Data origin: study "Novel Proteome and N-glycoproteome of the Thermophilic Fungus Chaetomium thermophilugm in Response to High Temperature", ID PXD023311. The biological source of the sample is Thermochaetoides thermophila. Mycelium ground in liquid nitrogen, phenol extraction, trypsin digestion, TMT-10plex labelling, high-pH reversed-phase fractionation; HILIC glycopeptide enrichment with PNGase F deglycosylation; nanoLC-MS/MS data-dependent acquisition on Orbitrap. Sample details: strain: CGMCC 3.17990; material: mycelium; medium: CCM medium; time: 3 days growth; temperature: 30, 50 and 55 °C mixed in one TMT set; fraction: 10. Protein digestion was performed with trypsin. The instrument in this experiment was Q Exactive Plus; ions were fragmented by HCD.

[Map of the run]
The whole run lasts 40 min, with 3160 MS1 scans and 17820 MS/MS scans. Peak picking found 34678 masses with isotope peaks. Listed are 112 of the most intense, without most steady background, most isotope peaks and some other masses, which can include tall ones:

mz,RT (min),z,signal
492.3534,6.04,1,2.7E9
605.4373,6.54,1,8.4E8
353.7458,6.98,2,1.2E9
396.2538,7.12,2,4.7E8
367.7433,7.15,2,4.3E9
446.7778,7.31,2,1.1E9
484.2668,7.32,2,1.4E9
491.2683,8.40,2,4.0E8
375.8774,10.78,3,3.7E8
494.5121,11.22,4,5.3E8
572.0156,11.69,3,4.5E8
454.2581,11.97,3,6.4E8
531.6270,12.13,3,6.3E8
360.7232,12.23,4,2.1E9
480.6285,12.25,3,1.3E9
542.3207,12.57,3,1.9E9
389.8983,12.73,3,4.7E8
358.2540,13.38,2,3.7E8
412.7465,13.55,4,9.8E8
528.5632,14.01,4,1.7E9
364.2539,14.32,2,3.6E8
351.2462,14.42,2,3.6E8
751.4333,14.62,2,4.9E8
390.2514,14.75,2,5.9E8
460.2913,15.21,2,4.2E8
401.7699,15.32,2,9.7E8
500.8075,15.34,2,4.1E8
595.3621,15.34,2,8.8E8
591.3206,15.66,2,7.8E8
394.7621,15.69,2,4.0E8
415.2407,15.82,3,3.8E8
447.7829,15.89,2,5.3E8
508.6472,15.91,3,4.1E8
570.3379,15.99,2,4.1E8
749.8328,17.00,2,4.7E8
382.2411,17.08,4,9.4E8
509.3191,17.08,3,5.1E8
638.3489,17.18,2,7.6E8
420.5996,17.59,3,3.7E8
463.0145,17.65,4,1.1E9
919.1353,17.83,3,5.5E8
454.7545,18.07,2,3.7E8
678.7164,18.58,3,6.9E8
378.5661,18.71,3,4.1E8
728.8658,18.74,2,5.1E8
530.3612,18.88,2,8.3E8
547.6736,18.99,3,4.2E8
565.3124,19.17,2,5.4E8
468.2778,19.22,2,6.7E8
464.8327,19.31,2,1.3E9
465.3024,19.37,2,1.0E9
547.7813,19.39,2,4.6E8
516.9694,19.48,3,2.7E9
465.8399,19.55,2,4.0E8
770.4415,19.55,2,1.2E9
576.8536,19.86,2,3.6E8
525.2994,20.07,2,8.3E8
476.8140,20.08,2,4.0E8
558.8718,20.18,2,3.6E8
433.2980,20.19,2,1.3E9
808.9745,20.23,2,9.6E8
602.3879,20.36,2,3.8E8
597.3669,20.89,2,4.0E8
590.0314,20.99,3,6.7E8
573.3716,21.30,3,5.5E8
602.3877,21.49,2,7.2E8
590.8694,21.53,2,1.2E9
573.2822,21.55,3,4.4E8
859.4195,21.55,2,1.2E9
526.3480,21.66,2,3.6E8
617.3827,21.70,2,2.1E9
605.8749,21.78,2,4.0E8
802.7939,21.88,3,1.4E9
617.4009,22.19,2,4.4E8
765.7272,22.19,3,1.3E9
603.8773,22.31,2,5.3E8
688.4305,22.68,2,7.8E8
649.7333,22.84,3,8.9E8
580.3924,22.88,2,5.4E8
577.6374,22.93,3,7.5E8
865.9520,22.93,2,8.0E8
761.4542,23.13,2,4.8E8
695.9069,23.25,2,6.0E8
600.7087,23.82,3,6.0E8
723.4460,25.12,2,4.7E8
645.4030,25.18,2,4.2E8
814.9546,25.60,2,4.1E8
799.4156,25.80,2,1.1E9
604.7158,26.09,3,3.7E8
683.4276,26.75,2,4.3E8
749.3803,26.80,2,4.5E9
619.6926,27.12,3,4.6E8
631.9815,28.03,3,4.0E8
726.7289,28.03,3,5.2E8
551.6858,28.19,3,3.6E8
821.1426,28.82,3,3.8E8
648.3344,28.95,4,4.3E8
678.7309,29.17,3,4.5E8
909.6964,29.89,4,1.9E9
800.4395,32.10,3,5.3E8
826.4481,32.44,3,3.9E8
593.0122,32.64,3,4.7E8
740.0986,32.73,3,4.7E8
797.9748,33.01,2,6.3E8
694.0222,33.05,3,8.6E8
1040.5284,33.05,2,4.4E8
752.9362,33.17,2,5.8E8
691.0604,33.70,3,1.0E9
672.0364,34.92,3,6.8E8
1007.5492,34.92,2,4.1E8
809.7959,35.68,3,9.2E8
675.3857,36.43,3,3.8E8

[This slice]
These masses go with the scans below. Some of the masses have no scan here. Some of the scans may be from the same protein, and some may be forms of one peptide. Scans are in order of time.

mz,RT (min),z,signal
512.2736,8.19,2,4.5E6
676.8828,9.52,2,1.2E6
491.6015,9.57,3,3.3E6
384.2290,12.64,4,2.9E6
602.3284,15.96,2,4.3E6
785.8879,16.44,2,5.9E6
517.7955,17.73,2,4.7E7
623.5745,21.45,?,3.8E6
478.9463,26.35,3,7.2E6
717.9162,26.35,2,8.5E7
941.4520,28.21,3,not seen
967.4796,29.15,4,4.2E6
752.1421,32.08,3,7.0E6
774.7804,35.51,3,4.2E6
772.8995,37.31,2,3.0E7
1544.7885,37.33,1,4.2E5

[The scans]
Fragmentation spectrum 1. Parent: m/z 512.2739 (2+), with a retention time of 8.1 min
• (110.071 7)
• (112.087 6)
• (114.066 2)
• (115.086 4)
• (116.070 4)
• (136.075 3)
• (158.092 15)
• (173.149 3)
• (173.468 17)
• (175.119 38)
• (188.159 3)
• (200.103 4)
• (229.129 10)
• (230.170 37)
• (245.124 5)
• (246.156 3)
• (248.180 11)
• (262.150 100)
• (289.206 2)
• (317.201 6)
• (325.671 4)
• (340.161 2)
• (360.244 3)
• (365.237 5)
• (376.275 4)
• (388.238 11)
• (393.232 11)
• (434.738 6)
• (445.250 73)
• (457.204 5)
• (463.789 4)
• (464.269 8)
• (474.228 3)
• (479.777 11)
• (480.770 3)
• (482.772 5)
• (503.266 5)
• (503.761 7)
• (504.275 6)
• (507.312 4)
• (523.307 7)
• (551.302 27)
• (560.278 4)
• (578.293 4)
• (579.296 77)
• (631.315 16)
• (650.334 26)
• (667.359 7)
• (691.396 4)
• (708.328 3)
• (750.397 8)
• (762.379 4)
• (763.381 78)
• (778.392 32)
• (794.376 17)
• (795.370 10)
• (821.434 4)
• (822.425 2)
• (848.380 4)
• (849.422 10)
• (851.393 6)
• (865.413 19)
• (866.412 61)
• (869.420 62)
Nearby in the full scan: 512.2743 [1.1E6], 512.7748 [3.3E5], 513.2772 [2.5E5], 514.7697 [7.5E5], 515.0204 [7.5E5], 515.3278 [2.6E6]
Possible identities:
1. (+229.16)-YADAQAR (high, 99%)
From: ADP-ribosylation factor GTPase-activating protein (CTHT_0054320, G0SBP6, Chaetomium thermophilum)
Peaks accounted for: 112.087 -> immonium R-NH3, 136.075 -> immonium Y, 158.092 -> y1-NH3, 175.119 -> y1, 229.129 -> y2-NH3, 230.170 -> whole tag, 246.156 -> y2, 365.237 -> a1, 393.232 -> b1, 445.250 -> y4, 464.269 -> b2, 503.266 -> p-H2O 2+, 503.761 -> p-NH3 2+, 551.302 -> a3, 560.278 -> y5, 579.296 -> b3, 631.315 -> y6, 650.334 -> b4, 750.397 -> a5, 778.392 -> b5, 821.434 -> a6, 849.422 -> b6

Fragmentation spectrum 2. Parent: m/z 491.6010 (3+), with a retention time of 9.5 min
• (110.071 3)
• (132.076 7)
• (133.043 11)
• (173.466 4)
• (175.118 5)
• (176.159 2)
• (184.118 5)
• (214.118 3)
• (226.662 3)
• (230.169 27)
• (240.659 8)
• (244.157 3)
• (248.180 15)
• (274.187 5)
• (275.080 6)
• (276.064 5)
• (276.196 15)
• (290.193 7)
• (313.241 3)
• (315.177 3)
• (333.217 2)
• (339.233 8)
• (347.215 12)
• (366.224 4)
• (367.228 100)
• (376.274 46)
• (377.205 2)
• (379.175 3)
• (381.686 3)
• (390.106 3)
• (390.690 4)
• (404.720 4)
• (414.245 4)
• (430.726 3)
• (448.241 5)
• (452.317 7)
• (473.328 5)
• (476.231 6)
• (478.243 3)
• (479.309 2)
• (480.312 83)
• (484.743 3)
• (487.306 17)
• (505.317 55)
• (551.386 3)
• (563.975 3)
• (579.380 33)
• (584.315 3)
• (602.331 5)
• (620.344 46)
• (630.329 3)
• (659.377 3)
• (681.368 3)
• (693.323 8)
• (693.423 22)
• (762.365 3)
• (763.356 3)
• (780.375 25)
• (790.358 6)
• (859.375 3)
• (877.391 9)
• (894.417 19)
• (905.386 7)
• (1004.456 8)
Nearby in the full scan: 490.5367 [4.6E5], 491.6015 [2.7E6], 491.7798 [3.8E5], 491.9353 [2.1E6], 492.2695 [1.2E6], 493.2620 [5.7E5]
Possible identities:
1. (+229.16)-HIVNC(+57.02)DEK(+229.16) (high, 99%)
From: Uncharacterized protein (CTHT_0013540, G0S1G7, Chaetomium thermophilum)
Peaks accounted for: 110.071 -> immonium H, 133.043 -> immonium C(cam), 184.118 -> b1 2+, 214.118 -> VN internal, 230.169 -> whole tag, 240.659 -> b2 2+, 244.157 -> y2-H2O 2+, 275.080 -> NC(+57.02) internal, 276.064 -> C(+57.02)D internal, 290.193 -> b3 2+, 339.233 -> a1, 347.215 -> b4 2+, 367.228 -> b1, 376.274 -> y1, 381.686 -> y4-H2O 2+, 390.106 -> NC(+57.02)D internal, 390.690 -> y4 2+, 452.317 -> a2, 476.231 -> b6-NH3 2+, 480.312 -> b2, 484.743 -> b6 2+, 487.306 -> y2-H2O, 505.317 -> y2, 551.386 -> a3, 579.380 -> b3, 602.331 -> y3-H2O, 620.344 -> y3, 693.423 -> b4, 762.365 -> y4-H2O, 780.375 -> y4, 877.391 -> y5-NH3, 894.417 -> y5

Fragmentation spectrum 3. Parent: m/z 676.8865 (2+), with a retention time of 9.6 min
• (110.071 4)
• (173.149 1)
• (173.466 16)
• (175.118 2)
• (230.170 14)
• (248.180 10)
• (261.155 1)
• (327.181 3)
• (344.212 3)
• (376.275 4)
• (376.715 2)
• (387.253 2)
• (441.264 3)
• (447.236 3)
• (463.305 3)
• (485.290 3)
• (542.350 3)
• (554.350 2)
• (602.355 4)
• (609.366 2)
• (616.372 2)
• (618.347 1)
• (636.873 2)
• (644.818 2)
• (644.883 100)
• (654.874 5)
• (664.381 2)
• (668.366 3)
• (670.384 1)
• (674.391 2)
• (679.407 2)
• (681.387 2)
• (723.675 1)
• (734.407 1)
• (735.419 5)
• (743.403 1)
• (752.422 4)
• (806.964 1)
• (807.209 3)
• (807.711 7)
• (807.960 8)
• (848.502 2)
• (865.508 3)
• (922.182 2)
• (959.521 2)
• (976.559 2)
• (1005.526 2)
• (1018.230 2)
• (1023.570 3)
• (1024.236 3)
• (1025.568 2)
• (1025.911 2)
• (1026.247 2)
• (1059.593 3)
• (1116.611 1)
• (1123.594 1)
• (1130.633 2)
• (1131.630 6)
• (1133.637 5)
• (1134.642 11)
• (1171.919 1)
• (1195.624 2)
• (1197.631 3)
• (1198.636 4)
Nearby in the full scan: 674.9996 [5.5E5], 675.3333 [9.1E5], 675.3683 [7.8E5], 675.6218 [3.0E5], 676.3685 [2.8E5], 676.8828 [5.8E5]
Possible identities:
1. (+229.16)-M(+15.99)QIANSSK(+229.16) (fairly high, 90%)
From: Autophagy-related protein 9 (CTHT_0048320, G0SAZ3, Chaetomium thermophilum)
Peaks accounted for: 230.170 -> whole tag, 376.275 -> y1, 441.264 -> b2-CH4SO, 463.305 -> y2, 554.350 -> b3-CH4SO, 618.347 -> b3, 644.883 -> p-CH4SO 2+, 664.381 -> y4, 668.366 -> p-NH3 2+, 735.419 -> y5, 848.502 -> y6, 976.559 -> y7

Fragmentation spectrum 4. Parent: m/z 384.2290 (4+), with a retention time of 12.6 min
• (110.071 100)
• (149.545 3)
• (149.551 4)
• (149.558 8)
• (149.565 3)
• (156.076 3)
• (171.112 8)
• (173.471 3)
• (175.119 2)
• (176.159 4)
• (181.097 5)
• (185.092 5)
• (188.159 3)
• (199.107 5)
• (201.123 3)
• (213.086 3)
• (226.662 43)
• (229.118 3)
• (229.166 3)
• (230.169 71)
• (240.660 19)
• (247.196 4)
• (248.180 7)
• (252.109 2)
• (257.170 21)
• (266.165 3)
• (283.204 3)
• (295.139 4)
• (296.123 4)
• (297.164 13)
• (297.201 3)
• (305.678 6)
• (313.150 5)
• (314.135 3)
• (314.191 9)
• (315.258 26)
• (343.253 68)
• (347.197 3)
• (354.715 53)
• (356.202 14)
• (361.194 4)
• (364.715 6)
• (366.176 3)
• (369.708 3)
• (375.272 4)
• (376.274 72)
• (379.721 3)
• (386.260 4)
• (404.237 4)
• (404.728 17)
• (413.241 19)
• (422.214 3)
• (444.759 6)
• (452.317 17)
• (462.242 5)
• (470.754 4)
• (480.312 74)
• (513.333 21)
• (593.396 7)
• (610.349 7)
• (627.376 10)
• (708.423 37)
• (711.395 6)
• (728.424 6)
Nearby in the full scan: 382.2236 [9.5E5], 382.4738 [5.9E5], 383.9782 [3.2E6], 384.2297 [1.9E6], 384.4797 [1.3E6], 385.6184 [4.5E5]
Possible identities:
1. (+229.16)-LHLDPTNHK(+229.16) via the M+1 peak (high, 99%)
From: Uncharacterized protein (CTHT_0060900, G0SF59, Chaetomium thermophilum)
Peaks accounted for: 110.071 -> immonium H, 171.112 -> PT-CO internal, 181.097 -> PT-H2O internal, 185.092 -> DP-CO internal, 199.107 -> PT internal, 201.123 -> LD-CO internal, 213.086 -> DP internal, 229.118 -> LD internal, 230.169 -> whole tag, 240.660 -> b2 2+, 252.109 -> NH internal, 257.170 -> y2 2+, 295.139 -> PTN-H2O internal, 296.123 -> DPT-H2O internal, 297.201 -> b3 2+, 305.678 -> y3-NH3 2+, 313.150 -> PTN internal, 314.135 -> DPT internal, 314.191 -> y3 2+, 315.258 -> a1, 343.253 -> b1, 354.715 -> b4 2+, 356.202 -> y4-NH3 2+, 364.715 -> y4 2+, 366.176 -> HLD internal, 376.274 -> y1, 379.721 -> p-NH3 4+, 404.237 -> y5-H2O 2+, 404.728 -> y5-NH3 2+, 413.241 -> y5 2+, 444.759 -> b6-H2O 2+, 452.317 -> a2, 462.242 -> y6-NH3 2+, 470.754 -> y6 2+, 480.312 -> b2, 513.333 -> y2, 593.396 -> b3, 610.349 -> y3-NH3, 627.376 -> y3, 708.423 -> b4, 711.395 -> y4-NH3, 728.424 -> y4

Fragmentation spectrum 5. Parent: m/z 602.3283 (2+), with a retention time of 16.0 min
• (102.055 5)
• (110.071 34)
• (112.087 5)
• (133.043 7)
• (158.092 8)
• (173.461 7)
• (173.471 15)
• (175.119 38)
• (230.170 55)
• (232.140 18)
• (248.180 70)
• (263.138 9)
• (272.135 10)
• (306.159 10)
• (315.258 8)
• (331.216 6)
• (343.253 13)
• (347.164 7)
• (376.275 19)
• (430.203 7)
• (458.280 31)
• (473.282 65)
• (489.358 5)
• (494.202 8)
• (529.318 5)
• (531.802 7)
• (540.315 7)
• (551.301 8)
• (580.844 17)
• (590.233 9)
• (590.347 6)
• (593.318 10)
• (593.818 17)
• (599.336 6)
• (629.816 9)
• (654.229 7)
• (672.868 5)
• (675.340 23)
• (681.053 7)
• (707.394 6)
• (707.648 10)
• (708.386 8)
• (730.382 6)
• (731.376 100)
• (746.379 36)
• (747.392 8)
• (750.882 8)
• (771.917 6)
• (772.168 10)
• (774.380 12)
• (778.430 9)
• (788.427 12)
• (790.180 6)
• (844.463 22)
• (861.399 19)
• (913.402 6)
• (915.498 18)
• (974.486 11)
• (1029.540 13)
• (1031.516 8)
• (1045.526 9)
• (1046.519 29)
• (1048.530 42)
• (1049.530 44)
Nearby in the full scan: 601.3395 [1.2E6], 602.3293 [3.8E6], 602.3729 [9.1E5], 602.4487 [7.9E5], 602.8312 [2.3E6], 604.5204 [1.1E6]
Possible identities:
1. (+229.16)-LDASDIANR (high, 99%)
From: Autophagy-related protein 9 (CTHT_0048320, G0SAZ3, Chaetomium thermophilum)
Peaks accounted for: 112.087 -> immonium R-NH3, 158.092 -> y1-NH3, 175.119 -> y1, 230.170 -> whole tag, 272.135 -> y2-NH3, 315.258 -> a1, 343.253 -> b1, 458.280 -> b2, 473.282 -> y4, 529.318 -> b3, 593.318 -> p-H2O 2+, 593.818 -> p-NH3 2+, 675.340 -> y6, 731.376 -> b5, 746.379 -> y7, 844.463 -> b6, 861.399 -> y8, 915.498 -> b7, 1029.540 -> b8

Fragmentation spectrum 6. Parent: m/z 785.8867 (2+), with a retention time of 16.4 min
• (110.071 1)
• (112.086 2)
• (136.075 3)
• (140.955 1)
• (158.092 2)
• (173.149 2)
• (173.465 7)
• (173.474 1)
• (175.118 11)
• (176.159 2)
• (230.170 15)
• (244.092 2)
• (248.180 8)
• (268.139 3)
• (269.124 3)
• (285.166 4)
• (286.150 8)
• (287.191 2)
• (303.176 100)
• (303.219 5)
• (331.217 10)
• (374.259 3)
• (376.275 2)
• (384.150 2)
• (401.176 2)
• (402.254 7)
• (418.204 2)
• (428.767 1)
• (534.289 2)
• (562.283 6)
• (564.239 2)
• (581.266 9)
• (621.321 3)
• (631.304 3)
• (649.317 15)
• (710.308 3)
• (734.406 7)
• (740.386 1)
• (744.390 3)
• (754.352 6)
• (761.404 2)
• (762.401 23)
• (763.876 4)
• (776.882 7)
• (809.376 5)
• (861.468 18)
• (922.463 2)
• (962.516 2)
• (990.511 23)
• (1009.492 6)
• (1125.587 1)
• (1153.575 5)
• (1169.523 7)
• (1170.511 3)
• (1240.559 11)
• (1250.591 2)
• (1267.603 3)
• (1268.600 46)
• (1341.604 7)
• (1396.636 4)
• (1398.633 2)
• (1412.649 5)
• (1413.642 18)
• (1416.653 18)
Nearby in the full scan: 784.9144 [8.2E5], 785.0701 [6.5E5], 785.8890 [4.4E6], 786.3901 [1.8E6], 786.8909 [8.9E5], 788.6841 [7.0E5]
Possible identities:
1. (+229.16)-TAC(+57.02)SIVEYDQR (high, 99%)
From: ADP-ribosylation factor GTPase-activating protein (CTHT_0054320, G0SBP6, Chaetomium thermophilum)
Peaks accounted for: 112.086 -> immonium R-NH3, 136.075 -> immonium Y, 158.092 -> y1-NH3, 175.118 -> y1, 230.170 -> whole tag, 244.092 -> DQ internal, 285.166 -> y2-H2O, 286.150 -> y2-NH3, 303.176 -> y2, 303.219 -> a1, 331.217 -> b1, 374.259 -> a2, 401.176 -> y3-NH3, 402.254 -> b2, 418.204 -> y3, 534.289 -> a3, 562.283 -> b3, 564.239 -> y4-NH3, 581.266 -> y4, 621.321 -> a4, 631.304 -> b4-H2O, 649.317 -> b4, 710.308 -> y5, 734.406 -> a5, 744.390 -> b5-H2O, 762.401 -> b5, 776.882 -> p-H2O 2+, 809.376 -> y6, 861.468 -> b6, 922.463 -> y7, 962.516 -> a7, 990.511 -> b7, 1009.492 -> y8, 1153.575 -> b8, 1169.523 -> y9, 1240.559 -> y10, 1250.591 -> b9-H2O, 1268.600 -> b9

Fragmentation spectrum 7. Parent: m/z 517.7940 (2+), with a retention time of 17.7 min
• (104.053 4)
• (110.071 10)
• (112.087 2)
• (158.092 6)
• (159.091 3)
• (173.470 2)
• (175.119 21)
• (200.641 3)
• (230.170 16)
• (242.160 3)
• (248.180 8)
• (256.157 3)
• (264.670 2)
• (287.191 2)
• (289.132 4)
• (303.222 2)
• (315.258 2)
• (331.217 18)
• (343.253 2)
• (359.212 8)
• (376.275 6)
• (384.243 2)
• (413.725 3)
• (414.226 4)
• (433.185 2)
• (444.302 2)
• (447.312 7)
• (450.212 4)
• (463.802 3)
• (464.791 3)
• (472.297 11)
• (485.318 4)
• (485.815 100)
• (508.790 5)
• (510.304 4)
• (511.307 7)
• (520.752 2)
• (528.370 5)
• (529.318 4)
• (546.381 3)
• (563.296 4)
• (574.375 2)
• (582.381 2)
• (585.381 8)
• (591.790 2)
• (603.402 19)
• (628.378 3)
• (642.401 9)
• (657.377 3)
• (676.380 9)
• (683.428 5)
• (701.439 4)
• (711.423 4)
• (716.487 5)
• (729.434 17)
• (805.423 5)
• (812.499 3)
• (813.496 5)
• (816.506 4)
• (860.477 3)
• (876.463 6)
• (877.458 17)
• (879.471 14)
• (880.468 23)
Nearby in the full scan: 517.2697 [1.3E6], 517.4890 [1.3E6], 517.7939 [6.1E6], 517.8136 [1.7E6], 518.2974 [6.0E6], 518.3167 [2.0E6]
Possible identities:
1. (+229.16)-ELIGSMR (high, 99%)
From: F-actin-capping protein subunit beta (CTHT_0053450, G0SDY5, Chaetomium thermophilum)
Peaks accounted for: 104.053 -> immonium M, 112.087 -> immonium R-NH3, 158.092 -> y1-NH3, 175.119 -> y1, 230.170 -> whole tag, 289.132 -> y2-NH3, 331.217 -> a1, 359.212 -> b1, 433.185 -> y4-NH3, 444.302 -> a2, 450.212 -> y4, 472.297 -> b2, 508.790 -> p-H2O 2+, 563.296 -> y5, 585.381 -> b3, 642.401 -> b4, 676.380 -> y6, 701.439 -> a5, 711.423 -> b5-H2O, 729.434 -> b5, 860.477 -> b6

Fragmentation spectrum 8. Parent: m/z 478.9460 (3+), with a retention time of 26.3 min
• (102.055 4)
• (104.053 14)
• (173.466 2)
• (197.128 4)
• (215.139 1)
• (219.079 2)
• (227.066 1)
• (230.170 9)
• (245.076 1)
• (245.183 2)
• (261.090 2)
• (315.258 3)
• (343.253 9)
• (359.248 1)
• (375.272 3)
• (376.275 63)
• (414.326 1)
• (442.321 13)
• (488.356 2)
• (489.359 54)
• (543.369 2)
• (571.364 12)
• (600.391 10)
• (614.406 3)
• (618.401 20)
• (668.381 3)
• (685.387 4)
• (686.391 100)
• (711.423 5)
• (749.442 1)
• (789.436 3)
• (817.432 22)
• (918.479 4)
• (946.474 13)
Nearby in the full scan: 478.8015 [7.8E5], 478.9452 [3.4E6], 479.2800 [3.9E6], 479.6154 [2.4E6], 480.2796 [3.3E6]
Possible identities:
1. (+229.16)-LVEDMELK(+229.16) (high, 99%)
From: F-actin-capping protein subunit beta (CTHT_0053450, G0SDY5, Chaetomium thermophilum)
Peaks accounted for: 102.055 -> immonium E, 104.053 -> immonium M, 227.066 -> ED-H2O internal, 230.170 -> whole tag, 245.076 -> ED internal, 245.183 -> y2 2+, 261.090 -> ME internal, 315.258 -> a1, 343.253 -> b1, 359.248 -> y1-NH3, 376.275 -> y1, 414.326 -> a2, 442.321 -> b2, 489.359 -> y2, 543.369 -> a3, 571.364 -> b3, 600.391 -> y3-H2O, 618.401 -> y3, 668.381 -> b4-H2O, 686.391 -> b4, 749.442 -> y4, 789.436 -> a5, 817.432 -> b5, 918.479 -> a6, 946.474 -> b6

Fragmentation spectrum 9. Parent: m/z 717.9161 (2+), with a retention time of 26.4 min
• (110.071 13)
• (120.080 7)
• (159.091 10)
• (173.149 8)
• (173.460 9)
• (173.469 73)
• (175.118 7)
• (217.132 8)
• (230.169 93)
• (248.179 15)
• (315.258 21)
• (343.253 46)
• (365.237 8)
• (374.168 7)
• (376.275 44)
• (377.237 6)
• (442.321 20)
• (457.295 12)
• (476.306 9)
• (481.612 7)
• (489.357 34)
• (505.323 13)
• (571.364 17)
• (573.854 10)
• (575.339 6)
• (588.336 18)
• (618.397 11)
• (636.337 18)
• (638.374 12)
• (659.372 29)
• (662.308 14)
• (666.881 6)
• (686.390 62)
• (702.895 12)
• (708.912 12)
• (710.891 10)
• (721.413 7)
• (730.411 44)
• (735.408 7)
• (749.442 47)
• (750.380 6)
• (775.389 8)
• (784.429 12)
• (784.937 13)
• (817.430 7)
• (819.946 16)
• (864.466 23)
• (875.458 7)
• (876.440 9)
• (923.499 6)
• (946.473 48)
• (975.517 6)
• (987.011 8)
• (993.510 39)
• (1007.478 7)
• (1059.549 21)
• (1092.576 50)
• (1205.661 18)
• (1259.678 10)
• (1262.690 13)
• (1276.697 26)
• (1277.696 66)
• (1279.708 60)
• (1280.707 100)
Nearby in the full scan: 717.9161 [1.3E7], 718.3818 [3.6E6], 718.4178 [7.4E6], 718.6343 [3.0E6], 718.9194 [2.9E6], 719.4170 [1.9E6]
Same neutral mass as scan 8, in a different charge state and at about the same time. Recurring here: scan 8's b3, b4, b5, b6, y1, y2, y3 and y4.
Possible identities:
1. (+229.16)-LVEDMELK(+229.16) (high, 99%)
From: F-actin-capping protein subunit beta (CTHT_0053450, G0SDY5, Chaetomium thermophilum)
Peaks accounted for: 230.169 -> whole tag, 315.258 -> a1, 343.253 -> b1, 376.275 -> y1, 442.321 -> b2, 489.357 -> y2, 571.364 -> b3, 618.397 -> y3, 686.390 -> b4, 708.912 -> p-H2O 2+, 749.442 -> y4, 817.430 -> b5, 864.466 -> y5, 946.473 -> b6, 993.510 -> y6, 1059.549 -> b7, 1092.576 -> y7

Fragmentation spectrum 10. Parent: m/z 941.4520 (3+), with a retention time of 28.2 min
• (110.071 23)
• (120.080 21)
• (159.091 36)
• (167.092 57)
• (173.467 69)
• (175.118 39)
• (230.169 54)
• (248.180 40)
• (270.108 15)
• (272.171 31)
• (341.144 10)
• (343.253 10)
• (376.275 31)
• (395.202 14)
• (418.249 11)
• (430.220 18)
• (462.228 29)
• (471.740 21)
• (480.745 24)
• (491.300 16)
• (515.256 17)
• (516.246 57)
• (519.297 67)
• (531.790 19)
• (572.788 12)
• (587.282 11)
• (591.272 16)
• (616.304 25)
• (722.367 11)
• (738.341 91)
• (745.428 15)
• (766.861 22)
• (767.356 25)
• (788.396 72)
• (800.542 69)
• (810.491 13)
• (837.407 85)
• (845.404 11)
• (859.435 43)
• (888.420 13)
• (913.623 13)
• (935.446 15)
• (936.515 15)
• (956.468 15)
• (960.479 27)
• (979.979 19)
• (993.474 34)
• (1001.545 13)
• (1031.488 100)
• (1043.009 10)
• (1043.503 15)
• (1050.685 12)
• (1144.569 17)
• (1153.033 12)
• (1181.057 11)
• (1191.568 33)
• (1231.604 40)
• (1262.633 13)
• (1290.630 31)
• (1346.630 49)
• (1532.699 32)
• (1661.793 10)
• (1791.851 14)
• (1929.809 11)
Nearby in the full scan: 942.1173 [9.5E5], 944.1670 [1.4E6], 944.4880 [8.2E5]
Possible identities:
1. (+229.16)-TSTPGDATSSGVWDSIH(+57.02)VFEASER (fairly high, 90%)
From: F-actin-capping protein subunit beta (CTHT_0053450, G0SDY5, Chaetomium thermophilum)
Peaks accounted for: 110.071 -> immonium H, 120.080 -> immonium F, 159.091 -> immonium W, 175.118 -> y1, 230.169 -> whole tag, 270.108 -> PGD internal, 341.144 -> PGDA internal, 395.202 -> SIH(+57.02) internal, 418.249 -> b2, 462.228 -> y4, 491.300 -> a3, 516.246 -> y8 2+, 519.297 -> b3, 572.788 -> y9 2+, 591.272 -> y5, 616.304 -> y10 2+, 738.341 -> y6, 766.861 -> y12 2+, 788.396 -> b6, 837.407 -> y7, 859.435 -> b7, 888.420 -> y15 2+, 935.446 -> p-H2O 3+, 960.479 -> b8, 993.474 -> b17 2+, 1031.488 -> y8, 1043.009 -> b18 2+, 1043.503 -> b18 2+ isotope, 1144.569 -> y9, 1181.057 -> b20 2+, 1191.568 -> b11, 1231.604 -> y10, 1262.633 -> a12, 1290.630 -> b12, 1346.630 -> y11, 1532.699 -> y12, 1791.851 -> b16

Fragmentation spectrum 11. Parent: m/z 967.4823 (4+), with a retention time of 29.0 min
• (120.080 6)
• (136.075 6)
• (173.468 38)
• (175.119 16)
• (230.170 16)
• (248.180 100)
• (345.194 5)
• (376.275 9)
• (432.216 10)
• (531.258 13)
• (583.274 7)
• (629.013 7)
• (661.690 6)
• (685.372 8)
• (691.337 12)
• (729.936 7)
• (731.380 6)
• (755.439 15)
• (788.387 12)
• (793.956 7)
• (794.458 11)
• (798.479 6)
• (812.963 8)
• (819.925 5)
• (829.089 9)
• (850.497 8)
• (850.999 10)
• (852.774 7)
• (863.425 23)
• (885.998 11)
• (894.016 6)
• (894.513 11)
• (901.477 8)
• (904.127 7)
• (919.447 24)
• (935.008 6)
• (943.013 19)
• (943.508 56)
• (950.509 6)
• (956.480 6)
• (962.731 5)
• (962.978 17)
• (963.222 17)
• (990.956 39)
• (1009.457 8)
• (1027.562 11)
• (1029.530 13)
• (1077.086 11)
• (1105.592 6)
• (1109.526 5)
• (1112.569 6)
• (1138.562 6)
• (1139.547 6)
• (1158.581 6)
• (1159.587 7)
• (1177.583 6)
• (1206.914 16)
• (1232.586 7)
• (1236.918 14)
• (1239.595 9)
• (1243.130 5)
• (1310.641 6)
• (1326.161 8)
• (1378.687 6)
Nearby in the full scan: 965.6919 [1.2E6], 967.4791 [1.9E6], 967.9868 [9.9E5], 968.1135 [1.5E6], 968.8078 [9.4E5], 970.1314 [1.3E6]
Possible identities: unidentified

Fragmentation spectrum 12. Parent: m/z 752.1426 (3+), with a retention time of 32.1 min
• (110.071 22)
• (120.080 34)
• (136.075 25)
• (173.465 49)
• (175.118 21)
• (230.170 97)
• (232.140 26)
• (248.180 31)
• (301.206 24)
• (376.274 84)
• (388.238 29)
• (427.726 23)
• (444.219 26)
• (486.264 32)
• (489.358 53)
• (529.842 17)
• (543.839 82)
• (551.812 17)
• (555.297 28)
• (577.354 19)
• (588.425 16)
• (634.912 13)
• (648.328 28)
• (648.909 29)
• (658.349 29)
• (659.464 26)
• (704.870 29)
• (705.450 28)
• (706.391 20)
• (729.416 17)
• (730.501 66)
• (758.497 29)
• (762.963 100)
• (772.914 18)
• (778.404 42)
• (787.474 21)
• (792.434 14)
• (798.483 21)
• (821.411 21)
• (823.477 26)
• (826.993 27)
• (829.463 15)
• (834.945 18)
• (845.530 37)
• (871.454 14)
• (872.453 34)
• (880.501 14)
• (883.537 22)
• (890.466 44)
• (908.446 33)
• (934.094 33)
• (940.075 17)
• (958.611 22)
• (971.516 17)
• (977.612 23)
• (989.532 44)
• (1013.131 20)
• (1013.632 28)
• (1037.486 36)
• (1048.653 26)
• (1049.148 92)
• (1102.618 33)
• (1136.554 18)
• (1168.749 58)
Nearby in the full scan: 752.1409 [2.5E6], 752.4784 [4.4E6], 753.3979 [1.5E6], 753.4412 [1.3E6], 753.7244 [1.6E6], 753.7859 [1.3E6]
Possible identities:
1. (+229.16)-ASPMLK(+229.16)PLLDAGIIK(+229.16) (high, 99%)
From: Uncharacterized protein (CTHT_0013540, G0S1G7, Chaetomium thermophilum)
Peaks accounted for: 230.170 -> whole tag, 301.206 -> b1, 376.274 -> y1, 388.238 -> b2, 489.358 -> y2, 543.839 -> b6 2+, 648.909 -> b8 2+, 659.464 -> y4, 705.450 -> b9 2+, 729.416 -> b5, 730.501 -> y5, 762.963 -> b10 2+, 798.483 -> b11 2+, 826.993 -> b12 2+, 845.530 -> y6, 883.537 -> b13 2+, 934.094 -> y13 2+, 940.075 -> b14 2+, 958.611 -> y7, 977.612 -> y14 2+, 1168.749 -> y9

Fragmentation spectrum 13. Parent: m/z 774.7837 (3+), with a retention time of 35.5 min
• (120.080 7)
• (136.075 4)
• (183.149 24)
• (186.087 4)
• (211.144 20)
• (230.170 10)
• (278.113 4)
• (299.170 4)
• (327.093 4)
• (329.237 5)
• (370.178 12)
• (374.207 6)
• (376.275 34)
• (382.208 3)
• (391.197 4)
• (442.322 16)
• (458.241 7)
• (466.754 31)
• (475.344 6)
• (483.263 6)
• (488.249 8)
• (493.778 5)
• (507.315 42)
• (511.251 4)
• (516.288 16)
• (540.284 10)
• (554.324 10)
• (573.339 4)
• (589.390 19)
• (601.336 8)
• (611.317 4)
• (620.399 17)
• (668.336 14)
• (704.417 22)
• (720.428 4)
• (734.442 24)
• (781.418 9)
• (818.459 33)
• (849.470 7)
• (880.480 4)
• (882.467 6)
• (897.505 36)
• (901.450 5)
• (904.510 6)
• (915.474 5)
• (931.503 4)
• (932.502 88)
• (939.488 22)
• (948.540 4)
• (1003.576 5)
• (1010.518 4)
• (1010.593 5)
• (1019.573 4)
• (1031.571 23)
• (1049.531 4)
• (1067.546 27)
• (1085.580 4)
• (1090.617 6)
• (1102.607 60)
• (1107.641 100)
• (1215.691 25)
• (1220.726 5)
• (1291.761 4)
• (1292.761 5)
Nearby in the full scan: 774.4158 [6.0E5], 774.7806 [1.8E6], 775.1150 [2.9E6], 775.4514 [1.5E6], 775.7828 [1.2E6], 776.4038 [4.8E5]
Possible identities:
1. (+229.16)-VLFDNNVAIPIYNLMK(+229.16) (fairly high, 90%)
From: Uncharacterized protein (CTHT_0013540, G0S1G7, Chaetomium thermophilum)
Peaks accounted for: 120.080 -> immonium F, 136.075 -> immonium Y, 183.149 -> IP-CO internal, 211.144 -> IP internal, 230.170 -> whole tag, 278.113 -> YN internal, 329.237 -> b1, 374.207 -> PIY internal, 376.275 -> y1, 391.197 -> IYN internal, 442.322 -> b2, 488.249 -> PIYN internal, 507.315 -> y2, 554.324 -> y7 2+, 589.390 -> b3, 601.336 -> PIYNL internal, 620.399 -> y3, 704.417 -> b4, 734.442 -> y4, 818.459 -> b5, 880.480 -> y5-NH3, 897.505 -> y5, 904.510 -> a6, 915.474 -> b6-NH3, 932.502 -> b6, 1003.576 -> a7, 1010.593 -> y6, 1031.571 -> b7, 1085.580 -> b8-NH3, 1090.617 -> y7-NH3, 1102.607 -> b8, 1107.641 -> y7, 1215.691 -> b9, 1220.726 -> y8, 1291.761 -> y9, 1292.761 -> y9 isotope

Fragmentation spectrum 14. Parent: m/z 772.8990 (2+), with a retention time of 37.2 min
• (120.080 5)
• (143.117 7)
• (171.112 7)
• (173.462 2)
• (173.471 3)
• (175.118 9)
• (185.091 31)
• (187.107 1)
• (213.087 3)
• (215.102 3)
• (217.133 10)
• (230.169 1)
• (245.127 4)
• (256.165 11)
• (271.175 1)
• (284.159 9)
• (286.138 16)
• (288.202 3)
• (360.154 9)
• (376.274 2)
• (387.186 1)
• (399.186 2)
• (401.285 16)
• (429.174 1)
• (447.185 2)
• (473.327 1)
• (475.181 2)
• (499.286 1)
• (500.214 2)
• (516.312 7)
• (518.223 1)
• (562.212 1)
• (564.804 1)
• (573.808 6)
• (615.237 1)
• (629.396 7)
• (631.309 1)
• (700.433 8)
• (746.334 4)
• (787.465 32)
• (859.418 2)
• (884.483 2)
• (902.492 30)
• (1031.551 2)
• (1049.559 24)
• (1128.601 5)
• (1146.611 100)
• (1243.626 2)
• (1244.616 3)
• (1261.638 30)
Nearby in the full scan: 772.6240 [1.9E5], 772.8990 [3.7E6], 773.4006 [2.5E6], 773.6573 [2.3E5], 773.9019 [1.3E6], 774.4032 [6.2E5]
Possible identities:
1. (+42.01)-AAVDPFDSALDLLR (high, 99%)
From: F-actin-capping protein subunit beta (CTHT_0053450, G0SDY5, Chaetomium thermophilum)
Peaks accounted for: 120.080 -> immonium F, 143.117 -> AV-CO internal, 171.112 -> AV internal, 175.118 -> y1, 185.091 -> b2, 187.107 -> VD-CO internal, 213.087 -> DP internal, 215.102 -> VD internal, 217.133 -> PF-CO internal, 245.127 -> PF internal, 256.165 -> a3, 271.175 -> y2-NH3, 284.159 -> b3, 286.138 -> AVD internal, 288.202 -> y2, 360.154 -> DPF internal, 387.186 -> DSAL internal, 399.186 -> b4, 401.285 -> y3, 447.185 -> PFDS internal, 475.181 -> DPFD internal, 499.286 -> y4-NH3, 516.312 -> y4, 518.223 -> PFDSA internal, 564.804 -> y10-H2O 2+, 573.808 -> y10 2+, 629.396 -> y5, 631.309 -> PFDSAL internal, 700.433 -> y6, 787.465 -> y7, 884.483 -> y8-H2O, 902.492 -> y8, 1031.551 -> y9-H2O, 1049.559 -> y9, 1128.601 -> y10-H2O, 1146.611 -> y10, 1243.626 -> y11-H2O, 1244.616 -> y11-NH3, 1261.638 -> y11

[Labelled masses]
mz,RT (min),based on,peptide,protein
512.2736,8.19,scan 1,(+229.16)-YADAQAR,ADP-ribosylation factor GTPase-activating protein (G0SBP6)
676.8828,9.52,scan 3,(+229.16)-M(+15.99)QIANSSK(+229.16),Autophagy-related protein 9 (G0SAZ3)
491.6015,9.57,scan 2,(+229.16)-HIVNC(+57.02)DEK(+229.16),Uncharacterized protein (G0S1G7)
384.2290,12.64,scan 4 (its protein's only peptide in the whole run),(+229.16)-LHLDPTNHK(+229.16) via the M+1 peak,Uncharacterized protein (G0SF59) (rests on one peptide)
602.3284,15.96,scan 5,(+229.16)-LDASDIANR,Autophagy-related protein 9 (G0SAZ3)
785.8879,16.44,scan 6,(+229.16)-TAC(+57.02)SIVEYDQR,ADP-ribosylation factor GTPase-activating protein (G0SBP6)
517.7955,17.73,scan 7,(+229.16)-ELIGSMR,F-actin-capping protein subunit beta (G0SDY5)
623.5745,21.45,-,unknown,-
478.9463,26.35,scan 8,(+229.16)-LVEDMELK(+229.16),F-actin-capping protein subunit beta (G0SDY5)
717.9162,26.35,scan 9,(+229.16)-LVEDMELK(+229.16),F-actin-capping protein subunit beta (G0SDY5)
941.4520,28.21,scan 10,(+229.16)-TSTPGDATSSGVWDSIH(+57.02)VFEASER,F-actin-capping protein subunit beta (G0SDY5)
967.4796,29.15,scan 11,unknown,-
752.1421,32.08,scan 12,(+229.16)-ASPMLK(+229.16)PLLDAGIIK(+229.16),Uncharacterized protein (G0S1G7)
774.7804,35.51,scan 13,(+229.16)-VLFDNNVAIPIYNLMK(+229.16),Uncharacterized protein (G0S1G7)
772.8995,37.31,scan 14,(+42.01)-AAVDPFDSALDLLR,F-actin-capping protein subunit beta (G0SDY5)
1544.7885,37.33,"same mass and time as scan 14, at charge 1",(+42.01)-AAVDPFDSALDLLR,F-actin-capping protein subunit beta (G0SDY5)

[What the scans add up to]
- Scans 1 and 6: 2 peptides of ADP-ribosylation factor GTPase-activating protein (CTHT_0054320, G0SBP6, Chaetomium thermophilum). These scans cover residues 136-146 and 425-431 of its 1058 residues.
- Scans 2, 12 and 13: 3 peptides of Uncharacterized protein (CTHT_0013540, G0S1G7, Chaetomium thermophilum). These scans cover residues 619-634, 655-669 and 692-699 of its 1012 residues.
- Scans 3 and 5: 2 peptides of Autophagy-related protein 9 (CTHT_0048320, G0SAZ3, Chaetomium thermophilum). These scans cover residues 354-362 and 1150-1157 of its 1311 residues.
- Scans 7, 8, 9, 10 and 14: 4 peptides of F-actin-capping protein subunit beta (CTHT_0053450, G0SDY5, Chaetomium thermophilum). These scans cover residues 2-15, 156-179, 234-241 and 279-285 of its 286 residues.